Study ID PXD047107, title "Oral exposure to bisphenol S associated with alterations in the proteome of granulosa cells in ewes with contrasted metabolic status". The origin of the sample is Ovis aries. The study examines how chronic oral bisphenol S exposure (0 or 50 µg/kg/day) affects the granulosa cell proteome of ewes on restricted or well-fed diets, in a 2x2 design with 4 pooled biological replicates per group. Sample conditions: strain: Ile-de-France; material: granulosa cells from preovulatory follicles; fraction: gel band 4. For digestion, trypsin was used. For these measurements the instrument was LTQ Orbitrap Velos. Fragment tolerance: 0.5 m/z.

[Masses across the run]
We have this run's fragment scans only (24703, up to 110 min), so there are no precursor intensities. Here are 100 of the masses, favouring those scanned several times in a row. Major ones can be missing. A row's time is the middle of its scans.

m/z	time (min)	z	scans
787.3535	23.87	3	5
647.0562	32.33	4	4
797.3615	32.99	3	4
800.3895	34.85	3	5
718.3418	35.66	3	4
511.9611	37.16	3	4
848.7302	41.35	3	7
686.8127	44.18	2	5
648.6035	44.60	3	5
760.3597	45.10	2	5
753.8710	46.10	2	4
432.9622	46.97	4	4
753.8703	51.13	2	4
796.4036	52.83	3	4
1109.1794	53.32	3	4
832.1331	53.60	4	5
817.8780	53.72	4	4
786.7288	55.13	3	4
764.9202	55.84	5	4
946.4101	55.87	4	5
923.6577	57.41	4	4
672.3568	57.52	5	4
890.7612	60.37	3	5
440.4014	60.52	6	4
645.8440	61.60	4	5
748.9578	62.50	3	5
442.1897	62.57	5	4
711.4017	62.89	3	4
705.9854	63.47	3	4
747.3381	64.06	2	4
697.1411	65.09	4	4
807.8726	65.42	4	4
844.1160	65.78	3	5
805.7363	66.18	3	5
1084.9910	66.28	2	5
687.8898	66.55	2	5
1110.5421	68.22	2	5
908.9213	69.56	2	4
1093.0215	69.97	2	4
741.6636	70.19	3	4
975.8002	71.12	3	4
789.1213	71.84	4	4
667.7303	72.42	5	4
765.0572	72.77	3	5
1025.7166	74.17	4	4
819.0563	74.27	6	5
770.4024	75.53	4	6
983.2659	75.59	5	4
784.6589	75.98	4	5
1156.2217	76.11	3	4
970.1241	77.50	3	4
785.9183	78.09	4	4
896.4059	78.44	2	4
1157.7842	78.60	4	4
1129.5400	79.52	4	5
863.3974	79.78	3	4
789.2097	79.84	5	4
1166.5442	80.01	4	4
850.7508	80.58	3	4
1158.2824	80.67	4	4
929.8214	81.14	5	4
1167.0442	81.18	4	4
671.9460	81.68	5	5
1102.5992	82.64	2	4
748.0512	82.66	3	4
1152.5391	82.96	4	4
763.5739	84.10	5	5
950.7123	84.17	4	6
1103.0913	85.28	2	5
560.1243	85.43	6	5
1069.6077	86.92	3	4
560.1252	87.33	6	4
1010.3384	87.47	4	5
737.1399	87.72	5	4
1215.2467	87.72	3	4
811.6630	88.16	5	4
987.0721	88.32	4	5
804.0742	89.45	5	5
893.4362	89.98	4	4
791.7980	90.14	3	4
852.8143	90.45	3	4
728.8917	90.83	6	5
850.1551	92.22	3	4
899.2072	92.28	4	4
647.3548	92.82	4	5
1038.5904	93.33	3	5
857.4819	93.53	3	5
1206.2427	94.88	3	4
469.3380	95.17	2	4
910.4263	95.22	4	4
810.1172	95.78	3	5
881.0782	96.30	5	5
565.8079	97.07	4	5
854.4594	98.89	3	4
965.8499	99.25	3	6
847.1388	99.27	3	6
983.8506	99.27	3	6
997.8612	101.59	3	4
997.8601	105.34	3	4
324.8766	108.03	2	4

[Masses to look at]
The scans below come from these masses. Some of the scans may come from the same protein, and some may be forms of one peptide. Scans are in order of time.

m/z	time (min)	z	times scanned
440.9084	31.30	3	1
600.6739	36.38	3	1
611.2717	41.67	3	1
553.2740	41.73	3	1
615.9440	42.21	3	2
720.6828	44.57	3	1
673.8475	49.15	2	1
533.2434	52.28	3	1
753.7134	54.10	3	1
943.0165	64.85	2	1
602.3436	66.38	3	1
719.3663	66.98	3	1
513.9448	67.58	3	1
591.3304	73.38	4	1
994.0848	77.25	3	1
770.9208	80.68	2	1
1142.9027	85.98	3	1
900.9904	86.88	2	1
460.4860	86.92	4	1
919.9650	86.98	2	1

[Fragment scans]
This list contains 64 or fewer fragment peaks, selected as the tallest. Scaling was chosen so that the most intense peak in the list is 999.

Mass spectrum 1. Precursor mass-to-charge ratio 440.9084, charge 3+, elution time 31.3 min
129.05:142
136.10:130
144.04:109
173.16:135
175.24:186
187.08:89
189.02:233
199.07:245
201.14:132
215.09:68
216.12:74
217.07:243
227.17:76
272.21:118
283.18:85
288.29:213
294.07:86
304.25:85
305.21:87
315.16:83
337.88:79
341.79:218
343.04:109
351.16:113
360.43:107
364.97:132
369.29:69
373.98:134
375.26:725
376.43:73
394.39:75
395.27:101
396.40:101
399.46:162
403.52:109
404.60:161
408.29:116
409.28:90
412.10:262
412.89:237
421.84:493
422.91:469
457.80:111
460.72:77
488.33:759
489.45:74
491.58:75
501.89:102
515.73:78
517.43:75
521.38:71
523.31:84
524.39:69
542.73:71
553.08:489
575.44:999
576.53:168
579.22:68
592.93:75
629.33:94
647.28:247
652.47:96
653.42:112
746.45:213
Peak assignments:
175.24: y1
288.29: y2
375.26: y3
488.33: y4
575.44: y5
337.88: y6²⁺
553.08: y10²⁺
217.07: b2
304.25: b3
647.28: b6
746.45: b7
373.98: b7²⁺
517.43: b10²⁺
629.33: b6-H2O
408.29: b8-H2O²⁺
376.43: y3 iso1
489.45: y4 iso1
576.53: y5 iso1
Call: DTSKSQVSLSLR
Assignment confidence: very strong

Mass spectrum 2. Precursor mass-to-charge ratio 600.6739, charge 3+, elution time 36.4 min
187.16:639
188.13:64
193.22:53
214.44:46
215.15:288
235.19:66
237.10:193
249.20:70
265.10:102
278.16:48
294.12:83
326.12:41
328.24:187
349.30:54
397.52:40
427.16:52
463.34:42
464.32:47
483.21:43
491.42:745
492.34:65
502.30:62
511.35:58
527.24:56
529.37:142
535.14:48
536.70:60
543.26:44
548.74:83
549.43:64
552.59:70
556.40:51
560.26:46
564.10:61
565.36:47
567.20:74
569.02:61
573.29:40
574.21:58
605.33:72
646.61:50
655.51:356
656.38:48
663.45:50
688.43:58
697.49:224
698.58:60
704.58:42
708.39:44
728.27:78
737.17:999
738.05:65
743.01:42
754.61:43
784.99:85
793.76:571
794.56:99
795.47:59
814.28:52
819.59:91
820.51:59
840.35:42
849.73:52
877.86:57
Peak assignments:
697.49: y7
548.74: y10²⁺
655.51: y12²⁺
737.17: y13²⁺
793.76: y14²⁺
529.37: y14³⁺
215.15: b2
328.24: b3
605.33: b5
704.58: b6
819.59: b7
187.16: a2
491.42: y9²⁺ or b4
698.58: y7 iso1
820.51: b7 iso1
Call: TLIYNVN(+0.98)KRPSGIPAR
Assignment confidence: strong
Could also be: TLIYN(+0.98)VNKRPSGIPAR [very weak]
Localization is not certain.

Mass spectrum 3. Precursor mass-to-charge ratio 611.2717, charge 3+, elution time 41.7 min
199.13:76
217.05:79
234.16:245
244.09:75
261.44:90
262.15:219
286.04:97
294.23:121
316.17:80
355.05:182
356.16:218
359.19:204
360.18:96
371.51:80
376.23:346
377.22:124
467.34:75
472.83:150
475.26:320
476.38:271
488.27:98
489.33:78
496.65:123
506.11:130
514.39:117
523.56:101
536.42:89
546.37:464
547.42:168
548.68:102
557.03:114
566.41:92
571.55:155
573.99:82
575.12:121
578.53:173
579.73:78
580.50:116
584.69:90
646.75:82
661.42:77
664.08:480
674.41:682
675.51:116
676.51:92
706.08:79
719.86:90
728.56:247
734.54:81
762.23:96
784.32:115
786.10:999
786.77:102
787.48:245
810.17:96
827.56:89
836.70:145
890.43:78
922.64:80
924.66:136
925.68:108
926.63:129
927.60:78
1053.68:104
Peak assignments:
376.23: y3
475.26: y4
546.37: y5
674.41: y6
787.48: y7
924.66: y8
1053.68: y9
664.08: y11²⁺
728.56: y12²⁺
786.10: y13²⁺
836.70: y14²⁺
262.15: b2
506.11: b4
523.56: b8²⁺
244.09: b2-H2O
890.43: b7-H2O
514.39: b8-H2O²⁺
234.16: a2
359.19: b3-H2O or y3-NH3
547.42: y5 iso1
675.51: y6 iso1
Call: C(+57.02)TDESWEHLQAVSNR
Assignment confidence: very strong

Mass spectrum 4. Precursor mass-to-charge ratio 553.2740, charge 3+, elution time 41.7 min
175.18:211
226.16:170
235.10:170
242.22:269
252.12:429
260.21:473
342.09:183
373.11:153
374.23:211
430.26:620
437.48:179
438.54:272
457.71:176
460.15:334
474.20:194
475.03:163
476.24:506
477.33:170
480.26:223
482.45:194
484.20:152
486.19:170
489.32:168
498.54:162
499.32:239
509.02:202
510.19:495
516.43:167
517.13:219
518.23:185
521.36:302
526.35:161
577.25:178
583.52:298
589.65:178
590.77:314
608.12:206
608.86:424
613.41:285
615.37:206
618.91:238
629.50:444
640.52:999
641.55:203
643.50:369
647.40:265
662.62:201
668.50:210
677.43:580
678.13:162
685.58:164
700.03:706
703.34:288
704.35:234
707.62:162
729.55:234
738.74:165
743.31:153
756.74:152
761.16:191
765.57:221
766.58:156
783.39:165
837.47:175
Peak assignments: -
Call: no peptide assigned

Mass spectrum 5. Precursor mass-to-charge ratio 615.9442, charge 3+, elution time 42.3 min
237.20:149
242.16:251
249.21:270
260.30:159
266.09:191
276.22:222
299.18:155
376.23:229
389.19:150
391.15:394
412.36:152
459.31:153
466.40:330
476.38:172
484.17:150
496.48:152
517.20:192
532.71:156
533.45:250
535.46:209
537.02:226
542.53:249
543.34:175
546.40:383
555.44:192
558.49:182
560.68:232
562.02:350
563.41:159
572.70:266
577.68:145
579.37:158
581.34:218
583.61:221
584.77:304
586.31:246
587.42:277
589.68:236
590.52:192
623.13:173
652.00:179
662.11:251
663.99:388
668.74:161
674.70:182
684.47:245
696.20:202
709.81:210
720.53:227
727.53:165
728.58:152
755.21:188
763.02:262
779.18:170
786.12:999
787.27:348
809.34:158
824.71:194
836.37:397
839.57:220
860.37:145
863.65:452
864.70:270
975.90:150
Relative to scan 3, the neutral mass is about 14.02 Da heavier. Shared peaks include scan 3's y3, y5, y11²⁺ and y13²⁺. Moved by the same mass: that scan's b2 to 276.22.
Peak assignments:
376.23: y3
546.40: y5
663.99: y11²⁺
786.12: y13²⁺
276.22: b2
391.15: b3
836.37: y14²⁺ or b14²⁺
Call: C(+71.04)TDESWEHLQAVSNR
Assignment confidence: moderate

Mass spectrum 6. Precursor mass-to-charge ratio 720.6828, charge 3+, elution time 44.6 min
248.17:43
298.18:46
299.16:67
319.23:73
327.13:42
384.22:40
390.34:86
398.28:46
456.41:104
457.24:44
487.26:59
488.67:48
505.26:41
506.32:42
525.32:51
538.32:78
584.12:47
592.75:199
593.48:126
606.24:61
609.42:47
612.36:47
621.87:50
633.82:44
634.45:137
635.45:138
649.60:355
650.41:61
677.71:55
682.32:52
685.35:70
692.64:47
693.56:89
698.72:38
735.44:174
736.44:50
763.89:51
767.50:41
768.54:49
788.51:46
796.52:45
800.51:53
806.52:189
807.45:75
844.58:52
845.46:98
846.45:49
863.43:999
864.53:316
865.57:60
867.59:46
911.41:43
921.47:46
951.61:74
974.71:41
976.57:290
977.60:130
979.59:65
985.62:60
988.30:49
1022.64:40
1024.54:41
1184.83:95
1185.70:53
Peak assignments:
248.17: y2
319.23: y3
390.34: y4
505.26: y5
634.45: y6
735.44: y7
806.52: y8
863.43: y9
976.57: y10
1184.83: b9
592.75: b9²⁺
649.60: b10²⁺
921.47: b16²⁺
845.46: y9-H2O
298.18: b3-NH3
736.44: y7 iso1
807.45: y8 iso1
846.45: y9-H2O iso1
864.53: y9 iso1
977.60: y10 iso1
1185.70: b9 iso1
Call: GKENRLC(+57.02)YYIGATEDAATK
Assignment confidence: very strong

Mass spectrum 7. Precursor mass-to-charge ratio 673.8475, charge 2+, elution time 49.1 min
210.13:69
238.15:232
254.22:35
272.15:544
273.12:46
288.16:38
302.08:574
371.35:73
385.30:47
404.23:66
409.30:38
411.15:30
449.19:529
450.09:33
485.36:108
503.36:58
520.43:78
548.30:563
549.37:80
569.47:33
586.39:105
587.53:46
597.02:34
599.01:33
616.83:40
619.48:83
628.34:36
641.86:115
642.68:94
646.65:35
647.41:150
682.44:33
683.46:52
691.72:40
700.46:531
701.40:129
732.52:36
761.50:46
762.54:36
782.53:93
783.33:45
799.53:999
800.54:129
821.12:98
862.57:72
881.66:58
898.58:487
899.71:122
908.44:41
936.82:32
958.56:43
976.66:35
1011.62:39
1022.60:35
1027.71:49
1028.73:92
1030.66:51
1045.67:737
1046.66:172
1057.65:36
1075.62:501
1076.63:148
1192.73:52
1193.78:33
Peak assignments:
272.15: y2
371.35: y3
485.36: y4
586.39: y5
700.46: y6
799.53: y7
898.58: y8
1045.67: y9
1192.73: y10
597.02: y10²⁺
302.08: b2
449.19: b3
548.30: b4
647.41: b5
761.50: b6
862.57: b7
976.66: b8
1075.62: b9
254.22: y2-H2O
569.47: y5-NH3
682.44: y6-H2O
683.46: y6-NH3
782.53: y7-NH3
1027.71: y9-H2O
958.56: b8-H2O
1057.65: b9-H2O
520.43: a4
619.48: a5
450.09: b3 iso1
549.37: b4 iso1
587.53: y5 iso1
701.40: y6 iso1
783.33: y7-NH3 iso1
800.54: y7 iso1
899.71: y8 iso1
1046.66: y9 iso1
1076.63: b9 iso1
1193.78: y10 iso1
Call: (+57.02)-PM(+15.99)FVVNTNVPR
Assignment confidence: strong

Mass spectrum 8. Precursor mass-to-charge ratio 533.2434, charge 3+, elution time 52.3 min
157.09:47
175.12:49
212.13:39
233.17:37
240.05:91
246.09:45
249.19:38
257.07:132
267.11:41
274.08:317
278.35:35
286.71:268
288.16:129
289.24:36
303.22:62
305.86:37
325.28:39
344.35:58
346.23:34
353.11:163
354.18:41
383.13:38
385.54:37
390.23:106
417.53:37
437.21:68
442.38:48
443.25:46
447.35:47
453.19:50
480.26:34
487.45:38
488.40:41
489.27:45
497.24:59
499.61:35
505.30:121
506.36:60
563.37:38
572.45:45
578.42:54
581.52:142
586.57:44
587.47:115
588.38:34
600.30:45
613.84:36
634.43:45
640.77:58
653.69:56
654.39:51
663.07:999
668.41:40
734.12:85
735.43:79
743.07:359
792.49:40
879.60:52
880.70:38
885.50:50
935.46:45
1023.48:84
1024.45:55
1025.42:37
Peak assignments: -
Call: unknown

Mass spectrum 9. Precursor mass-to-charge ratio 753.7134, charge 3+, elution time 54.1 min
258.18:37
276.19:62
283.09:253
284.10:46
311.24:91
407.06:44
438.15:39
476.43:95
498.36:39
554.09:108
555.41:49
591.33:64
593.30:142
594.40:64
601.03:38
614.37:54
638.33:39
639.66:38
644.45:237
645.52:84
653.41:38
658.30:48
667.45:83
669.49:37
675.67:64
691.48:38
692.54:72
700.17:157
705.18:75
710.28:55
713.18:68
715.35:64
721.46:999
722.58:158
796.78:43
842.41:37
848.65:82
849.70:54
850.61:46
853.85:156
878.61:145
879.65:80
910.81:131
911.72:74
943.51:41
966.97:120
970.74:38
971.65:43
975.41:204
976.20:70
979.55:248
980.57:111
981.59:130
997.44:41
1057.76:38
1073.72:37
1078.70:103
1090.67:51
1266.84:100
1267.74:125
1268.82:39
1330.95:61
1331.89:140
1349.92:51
Peak assignments:
276.19: y2
476.43: y4
644.45: y6
878.61: y8
979.55: y9
1078.70: y10
1349.92: y12
675.67: y12²⁺
853.85: y15²⁺
975.41: y17²⁺
311.24: b2
667.45: b5
591.33: b9²⁺
691.48: b11²⁺
258.18: y2-H2O
645.52: y6 iso1
879.65: y8 iso1
980.57: y9 iso1
Call: FYQDLKDRDVTFSPASIEK
Assignment confidence: very strong

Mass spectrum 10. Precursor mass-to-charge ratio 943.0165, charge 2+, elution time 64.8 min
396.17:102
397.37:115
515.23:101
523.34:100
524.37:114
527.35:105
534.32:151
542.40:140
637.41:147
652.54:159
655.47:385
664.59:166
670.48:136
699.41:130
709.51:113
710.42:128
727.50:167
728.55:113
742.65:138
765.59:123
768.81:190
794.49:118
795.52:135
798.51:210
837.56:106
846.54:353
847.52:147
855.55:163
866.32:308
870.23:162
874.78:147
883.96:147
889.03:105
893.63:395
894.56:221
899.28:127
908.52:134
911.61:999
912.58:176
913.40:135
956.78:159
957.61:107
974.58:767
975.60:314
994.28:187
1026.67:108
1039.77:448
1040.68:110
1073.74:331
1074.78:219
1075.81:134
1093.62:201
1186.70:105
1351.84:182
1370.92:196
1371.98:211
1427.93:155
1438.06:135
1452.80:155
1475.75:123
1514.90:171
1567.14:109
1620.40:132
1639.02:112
Peak assignments:
534.32: y5
846.54: y8
974.58: y9
1073.74: y10
1186.70: y11
637.41: y12²⁺
1370.92: y13
1427.93: y14
1514.90: y15
515.23: b5
699.41: b7
911.61: b9
1039.77: b10
1351.84: b13
1452.80: b14
794.49: b8-H2O
795.52: b8-NH3
893.63: b9-H2O
847.52: y8 iso1
912.58: b9 iso1
975.60: y9 iso1
1040.68: b10 iso1
1074.78: y10 iso1
Call: LQESGPSLVKPSQTLSLT
Assignment confidence: very strong

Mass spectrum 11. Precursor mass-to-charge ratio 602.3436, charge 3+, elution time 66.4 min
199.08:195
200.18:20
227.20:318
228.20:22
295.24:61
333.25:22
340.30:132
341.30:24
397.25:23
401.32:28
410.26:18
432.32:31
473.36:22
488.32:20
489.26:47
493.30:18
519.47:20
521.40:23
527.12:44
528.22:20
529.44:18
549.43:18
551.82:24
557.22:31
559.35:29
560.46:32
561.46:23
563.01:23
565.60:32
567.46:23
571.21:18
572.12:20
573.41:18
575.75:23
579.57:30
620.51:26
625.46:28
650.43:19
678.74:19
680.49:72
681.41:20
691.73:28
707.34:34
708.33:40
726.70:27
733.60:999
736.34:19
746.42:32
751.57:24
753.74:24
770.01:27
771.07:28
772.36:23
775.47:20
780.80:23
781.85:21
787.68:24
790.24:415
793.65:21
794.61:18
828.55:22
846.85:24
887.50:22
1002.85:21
Peak assignments: -
Call: not identified

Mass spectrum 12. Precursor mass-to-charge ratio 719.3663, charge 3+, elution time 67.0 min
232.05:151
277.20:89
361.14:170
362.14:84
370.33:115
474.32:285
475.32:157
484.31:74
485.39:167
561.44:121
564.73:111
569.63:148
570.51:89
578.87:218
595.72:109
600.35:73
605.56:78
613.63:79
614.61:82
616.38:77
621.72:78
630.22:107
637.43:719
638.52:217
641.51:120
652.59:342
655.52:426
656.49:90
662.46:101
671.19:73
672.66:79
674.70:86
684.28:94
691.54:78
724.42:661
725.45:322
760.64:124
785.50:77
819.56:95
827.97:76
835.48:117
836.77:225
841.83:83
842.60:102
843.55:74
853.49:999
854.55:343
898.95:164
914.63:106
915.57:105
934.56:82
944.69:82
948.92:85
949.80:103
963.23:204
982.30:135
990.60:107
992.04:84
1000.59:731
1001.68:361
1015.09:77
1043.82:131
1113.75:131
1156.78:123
Peak assignments:
361.14: y3
474.32: y4
637.43: y5
724.42: y6
853.49: y7
1000.59: y8
1113.75: y9
621.72: y10²⁺
836.77: y14²⁺
370.33: b3
485.39: b4
914.63: b8
1156.78: b10
578.87: b10²⁺
652.59: b11²⁺
760.64: b13²⁺
963.23: b16²⁺
835.48: y7-H2O
638.52: y5 iso1
725.45: y6 iso1
854.55: y7 iso1
1001.68: y8 iso1
Call: KLQDKTEAELFESYIEGR
Assignment confidence: very strong

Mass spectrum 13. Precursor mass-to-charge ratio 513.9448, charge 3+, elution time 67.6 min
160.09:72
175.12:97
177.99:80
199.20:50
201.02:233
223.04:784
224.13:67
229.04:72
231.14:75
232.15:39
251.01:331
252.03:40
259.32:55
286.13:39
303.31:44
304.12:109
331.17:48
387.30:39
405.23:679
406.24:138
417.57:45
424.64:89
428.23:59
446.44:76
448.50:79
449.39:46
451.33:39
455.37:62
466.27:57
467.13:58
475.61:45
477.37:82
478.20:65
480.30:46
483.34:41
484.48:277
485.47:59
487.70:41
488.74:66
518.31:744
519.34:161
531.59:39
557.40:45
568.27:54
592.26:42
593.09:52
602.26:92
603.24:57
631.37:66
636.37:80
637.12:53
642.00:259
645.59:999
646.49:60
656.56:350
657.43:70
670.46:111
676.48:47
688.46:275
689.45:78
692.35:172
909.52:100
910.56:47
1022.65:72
Peak assignments:
175.12: y1
304.12: y2
405.23: y3
518.31: y4
631.37: y5
688.46: y6
424.64: y7²⁺
602.26: y10²⁺
645.59: y11²⁺
251.01: b2
466.27: b4
692.35: b6
909.52: b8
455.37: b8²⁺
1022.65: b9
286.13: y2-H2O
387.30: y3-H2O
670.46: y6-H2O
223.04: a2
406.24: y3 iso1
519.34: y4 iso1
689.45: y6 iso1
910.56: b8 iso1
Call: SYSKLLC(+57.02)GLLTER
Assignment confidence: very strong

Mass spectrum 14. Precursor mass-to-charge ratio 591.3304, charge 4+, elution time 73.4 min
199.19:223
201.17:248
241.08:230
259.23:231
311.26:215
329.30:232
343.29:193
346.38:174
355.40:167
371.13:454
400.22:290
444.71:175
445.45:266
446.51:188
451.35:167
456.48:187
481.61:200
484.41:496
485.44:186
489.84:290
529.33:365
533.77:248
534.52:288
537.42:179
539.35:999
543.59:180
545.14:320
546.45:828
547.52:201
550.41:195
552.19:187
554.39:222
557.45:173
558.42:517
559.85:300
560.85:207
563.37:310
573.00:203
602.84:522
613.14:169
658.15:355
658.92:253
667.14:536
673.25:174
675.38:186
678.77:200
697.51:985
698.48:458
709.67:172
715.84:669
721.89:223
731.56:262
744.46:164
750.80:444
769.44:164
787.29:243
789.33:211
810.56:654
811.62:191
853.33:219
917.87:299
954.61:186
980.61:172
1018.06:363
Peak assignments:
346.38: y3
445.45: y4
558.42: y5
546.45: y10²⁺
602.84: y11²⁺
667.14: y12²⁺
853.33: y15²⁺
917.87: y16²⁺
1018.06: y18²⁺
750.80: y20³⁺
201.17: b2
329.30: b3
400.22: b4
529.33: b5
658.15: b6
787.29: b7
311.26: b3-H2O
769.44: b7-H2O
Call: ISQAEEEDQQLLGHLLLVAKK
Assignment confidence: very strong

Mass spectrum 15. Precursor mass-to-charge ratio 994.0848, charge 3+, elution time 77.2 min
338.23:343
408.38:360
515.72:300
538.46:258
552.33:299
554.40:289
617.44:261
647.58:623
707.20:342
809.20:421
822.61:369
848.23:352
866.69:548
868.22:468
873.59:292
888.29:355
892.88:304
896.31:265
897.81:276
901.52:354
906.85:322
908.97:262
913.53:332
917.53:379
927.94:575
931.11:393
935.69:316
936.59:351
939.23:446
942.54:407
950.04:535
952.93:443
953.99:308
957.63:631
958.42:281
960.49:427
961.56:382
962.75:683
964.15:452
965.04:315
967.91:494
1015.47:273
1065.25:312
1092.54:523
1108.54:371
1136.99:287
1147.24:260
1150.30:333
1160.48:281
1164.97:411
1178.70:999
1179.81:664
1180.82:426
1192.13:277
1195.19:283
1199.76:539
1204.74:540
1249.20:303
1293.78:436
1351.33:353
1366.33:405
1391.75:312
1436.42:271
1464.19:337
Peak assignments: -
Call: unidentified

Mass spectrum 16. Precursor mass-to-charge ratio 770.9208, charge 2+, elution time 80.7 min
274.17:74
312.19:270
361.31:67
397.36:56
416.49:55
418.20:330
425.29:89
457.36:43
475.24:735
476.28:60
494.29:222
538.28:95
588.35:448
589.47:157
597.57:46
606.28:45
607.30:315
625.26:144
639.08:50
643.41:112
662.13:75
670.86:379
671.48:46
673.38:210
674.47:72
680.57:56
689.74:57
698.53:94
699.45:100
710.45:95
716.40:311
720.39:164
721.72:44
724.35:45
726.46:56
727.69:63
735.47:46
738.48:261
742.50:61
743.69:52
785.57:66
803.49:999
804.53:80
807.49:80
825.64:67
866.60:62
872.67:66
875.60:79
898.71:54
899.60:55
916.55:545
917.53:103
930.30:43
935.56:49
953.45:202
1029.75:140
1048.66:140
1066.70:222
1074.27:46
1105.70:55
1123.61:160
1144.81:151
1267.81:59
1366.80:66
Peak assignments:
274.17: y2
361.31: y3
418.20: y4
475.24: y5
588.35: y6
716.40: y7
803.49: y8
916.55: y9
1029.75: y10
1144.81: y11
670.86: y13²⁺
397.36: b4
625.26: b6
738.48: b7
825.64: b8
953.45: b9
1066.70: b10
1123.61: b11
1267.81: b13
1366.80: b14
457.36: y5-H2O
699.45: y7-NH3
785.57: y8-H2O
899.60: y9-NH3
494.29: b5-H2O
607.30: b6-H2O
720.39: b7-H2O
807.49: b8-H2O
935.56: b9-H2O
1048.66: b10-H2O
1105.70: b11-H2O
710.45: a7
476.28: y5 iso1
589.47: y6 iso1
804.53: y8 iso1
917.53: y9 iso1
Call: EAPVDLLSQIGGSVR
Assignment confidence: very strong

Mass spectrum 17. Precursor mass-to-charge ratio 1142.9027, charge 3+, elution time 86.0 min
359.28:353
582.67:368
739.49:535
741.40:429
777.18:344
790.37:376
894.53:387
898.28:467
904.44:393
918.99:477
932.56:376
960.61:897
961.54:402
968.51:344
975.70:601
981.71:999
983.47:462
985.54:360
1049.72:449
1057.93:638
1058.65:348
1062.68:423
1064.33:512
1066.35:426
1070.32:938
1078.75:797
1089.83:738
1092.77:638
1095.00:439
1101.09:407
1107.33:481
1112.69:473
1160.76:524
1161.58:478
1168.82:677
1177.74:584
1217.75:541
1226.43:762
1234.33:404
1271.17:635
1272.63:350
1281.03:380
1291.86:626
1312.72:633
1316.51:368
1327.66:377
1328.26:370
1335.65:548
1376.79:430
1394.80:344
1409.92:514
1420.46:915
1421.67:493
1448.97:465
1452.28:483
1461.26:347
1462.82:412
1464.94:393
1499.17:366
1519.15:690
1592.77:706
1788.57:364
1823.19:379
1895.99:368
Peak assignments: -
Call: unassigned

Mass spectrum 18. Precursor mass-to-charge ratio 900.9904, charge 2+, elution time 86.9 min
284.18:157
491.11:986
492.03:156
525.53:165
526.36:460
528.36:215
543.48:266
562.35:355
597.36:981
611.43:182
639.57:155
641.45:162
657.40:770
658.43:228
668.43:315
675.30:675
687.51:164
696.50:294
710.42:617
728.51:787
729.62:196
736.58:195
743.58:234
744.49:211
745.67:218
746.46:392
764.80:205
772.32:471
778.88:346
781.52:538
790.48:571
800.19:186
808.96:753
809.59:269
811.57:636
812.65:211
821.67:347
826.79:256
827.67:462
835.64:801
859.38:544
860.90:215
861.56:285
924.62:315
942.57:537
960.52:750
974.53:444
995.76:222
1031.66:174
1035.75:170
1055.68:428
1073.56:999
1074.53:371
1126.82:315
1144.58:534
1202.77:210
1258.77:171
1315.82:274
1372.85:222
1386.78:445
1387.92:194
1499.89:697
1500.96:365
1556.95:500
Peak assignments:
543.48: y5
657.40: y6
728.51: y7
827.67: y8
942.57: y9
1055.68: y10
528.36: y10²⁺
1126.82: y11
808.96: y15²⁺
675.30: b6
746.46: b7
859.38: b8
974.53: b9
1073.56: b10
1144.58: b11
1258.77: b12
1386.78: b13
1499.89: b14
1556.95: b15
284.18: y3-H2O
710.42: y7-H2O
800.19: y15-H2O²⁺
835.64: b16²⁺ or y16-H2O²⁺
658.43: y6 iso1
729.62: y7 iso1
1074.53: b10 iso1
1387.92: b13 iso1
1500.96: b14 iso1
Call: LAPDYDALDVANKIGII
Assignment confidence: very strong

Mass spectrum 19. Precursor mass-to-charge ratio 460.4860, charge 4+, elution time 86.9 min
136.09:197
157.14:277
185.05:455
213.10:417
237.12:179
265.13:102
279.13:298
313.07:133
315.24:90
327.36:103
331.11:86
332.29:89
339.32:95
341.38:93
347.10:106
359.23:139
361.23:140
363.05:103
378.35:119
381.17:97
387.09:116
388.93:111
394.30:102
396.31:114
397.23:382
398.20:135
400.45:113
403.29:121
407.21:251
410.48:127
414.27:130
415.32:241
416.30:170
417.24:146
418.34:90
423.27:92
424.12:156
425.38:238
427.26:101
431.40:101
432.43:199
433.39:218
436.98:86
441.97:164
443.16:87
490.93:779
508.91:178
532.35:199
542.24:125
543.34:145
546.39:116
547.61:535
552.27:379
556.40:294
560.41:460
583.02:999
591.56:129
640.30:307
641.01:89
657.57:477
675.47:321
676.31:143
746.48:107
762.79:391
Relative to scan 18, this peptide measures about 37.95 Da heavier. Shared peaks include scan 18's b6, b7, y5 and y6. Shifted by that mass, divided by the ion's charge: scan 18's y10²⁺ to 547.61.
Peak assignments:
415.32: y4
543.34: y5
657.57: y6
414.27: y8²⁺
490.93: y9²⁺
547.61: y10²⁺
583.02: y11²⁺
640.30: y12²⁺
185.05: b2
397.23: b4
560.41: b5
675.47: b6
746.48: b7
556.40: b10²⁺
157.14: a2
136.09: imm Y
398.20: b4 iso1
676.31: b6 iso1
Call: LAPDYDALDVANKIGII plus a calcium ion in place of two protons (+37.947 Da), site not determined
Assignment confidence: strong

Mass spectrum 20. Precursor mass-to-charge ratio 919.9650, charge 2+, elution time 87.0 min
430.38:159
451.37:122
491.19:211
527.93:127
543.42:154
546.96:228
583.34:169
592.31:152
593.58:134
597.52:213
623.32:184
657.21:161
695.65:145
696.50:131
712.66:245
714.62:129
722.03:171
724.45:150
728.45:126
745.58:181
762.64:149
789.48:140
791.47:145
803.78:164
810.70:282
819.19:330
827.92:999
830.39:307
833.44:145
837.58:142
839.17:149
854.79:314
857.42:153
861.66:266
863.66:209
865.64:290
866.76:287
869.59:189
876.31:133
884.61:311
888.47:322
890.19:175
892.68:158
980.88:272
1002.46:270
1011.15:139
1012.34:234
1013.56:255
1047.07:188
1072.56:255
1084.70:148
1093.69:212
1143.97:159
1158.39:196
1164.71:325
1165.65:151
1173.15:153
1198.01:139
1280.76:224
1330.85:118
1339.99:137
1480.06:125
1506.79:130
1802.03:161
Against scan 18, this peptide measures about 37.95 Da heavier. The peaks in common include scan 18's y5. Moved by the same mass: scan 18's b9 to 1012.34, y10 to 1093.69, y11 to 1164.71.
Peak assignments:
543.42: y5
1093.69: y10
1164.71: y11
722.03: y13²⁺
863.66: y16²⁺
1012.34: b9
819.19: y15-H2O²⁺
728.45: y7 or b7-H2O
827.92: y15²⁺ or y8
854.79: b16²⁺ or y16-H2O²⁺
1165.65: y11 iso1
Call: LAPDYDALDVANKIGII with a calcium ion in place of two protons (+37.947 Da) (unlocalised)
Assignment confidence: strong

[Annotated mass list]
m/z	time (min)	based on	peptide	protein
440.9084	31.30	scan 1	DTSKSQVSLSLR	a variant or close relative of Uncharacterized protein (A0AC11EC86)
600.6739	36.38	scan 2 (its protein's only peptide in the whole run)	TLIYNVN(+0.98)KRPSGIPAR (site uncertain)	Ig-like domain-containing protein (A0A836CVC6) (rests on one peptide)
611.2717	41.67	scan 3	C(+57.02)TDESWEHLQAVSNR	Apolipoprotein F-like (A0A836D4A6)
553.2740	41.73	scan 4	not assigned	-
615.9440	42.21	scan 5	C(+71.04)TDESWEHLQAVSNR (uncertain)	Apolipoprotein F-like (A0A836D4A6), if the peptide is right
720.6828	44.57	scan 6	GKENRLC(+57.02)YYIGATEDAATK	MANF
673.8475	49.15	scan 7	(+57.02)-PM(+15.99)FVVNTNVPR	MIF
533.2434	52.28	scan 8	not assigned	-
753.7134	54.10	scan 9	FYQDLKDRDVTFSPASIEK	MANF
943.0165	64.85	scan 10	LQESGPSLVKPSQTLSLT	Uncharacterized protein (A0AC11EC86)
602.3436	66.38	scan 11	not assigned	-
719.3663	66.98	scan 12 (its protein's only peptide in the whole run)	KLQDKTEAELFESYIEGR	Prothrombin (A0A835ZZW7) (rests on one peptide)
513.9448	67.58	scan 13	SYSKLLC(+57.02)GLLTER	MIF
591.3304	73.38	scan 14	ISQAEEEDQQLLGHLLLVAKK	HIT domain-containing protein (A0A836D8U0)
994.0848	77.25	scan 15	not assigned	-
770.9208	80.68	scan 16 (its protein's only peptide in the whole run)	EAPVDLLSQIGGSVR	Transmembrane protein 109 (A0A835ZU04) (rests on one peptide)
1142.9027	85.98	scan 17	not assigned	-
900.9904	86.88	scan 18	LAPDYDALDVANKIGII	Uncharacterized protein (A0AC11C3K8)
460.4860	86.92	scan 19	LAPDYDALDVANKIGII with a calcium ion in place of two protons (+37.947 Da) (unlocalised)	Uncharacterized protein (A0AC11C3K8)
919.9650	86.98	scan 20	LAPDYDALDVANKIGII, carrying a calcium ion in place of two protons (+37.947 Da) at an undetermined site	Uncharacterized protein (A0AC11C3K8)

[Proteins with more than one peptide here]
- Scans 1 and 10: 2 peptides of Uncharacterized protein (A0AC11EC86) or of its close relatives.
- Scans 6 and 9: 2 peptides of Mesencephalic astrocyte derived neurotrophic factor (MANF, A0AC11CQC6). These scans cover residues 40-58 and 69-87 of its 182 residues.
- Scans 7 and 13: 2 peptides of Macrophage migration inhibitory factor (MIF, Q1ZZU7). These scans cover residues 2-12 and 75-87 of its 115 residues.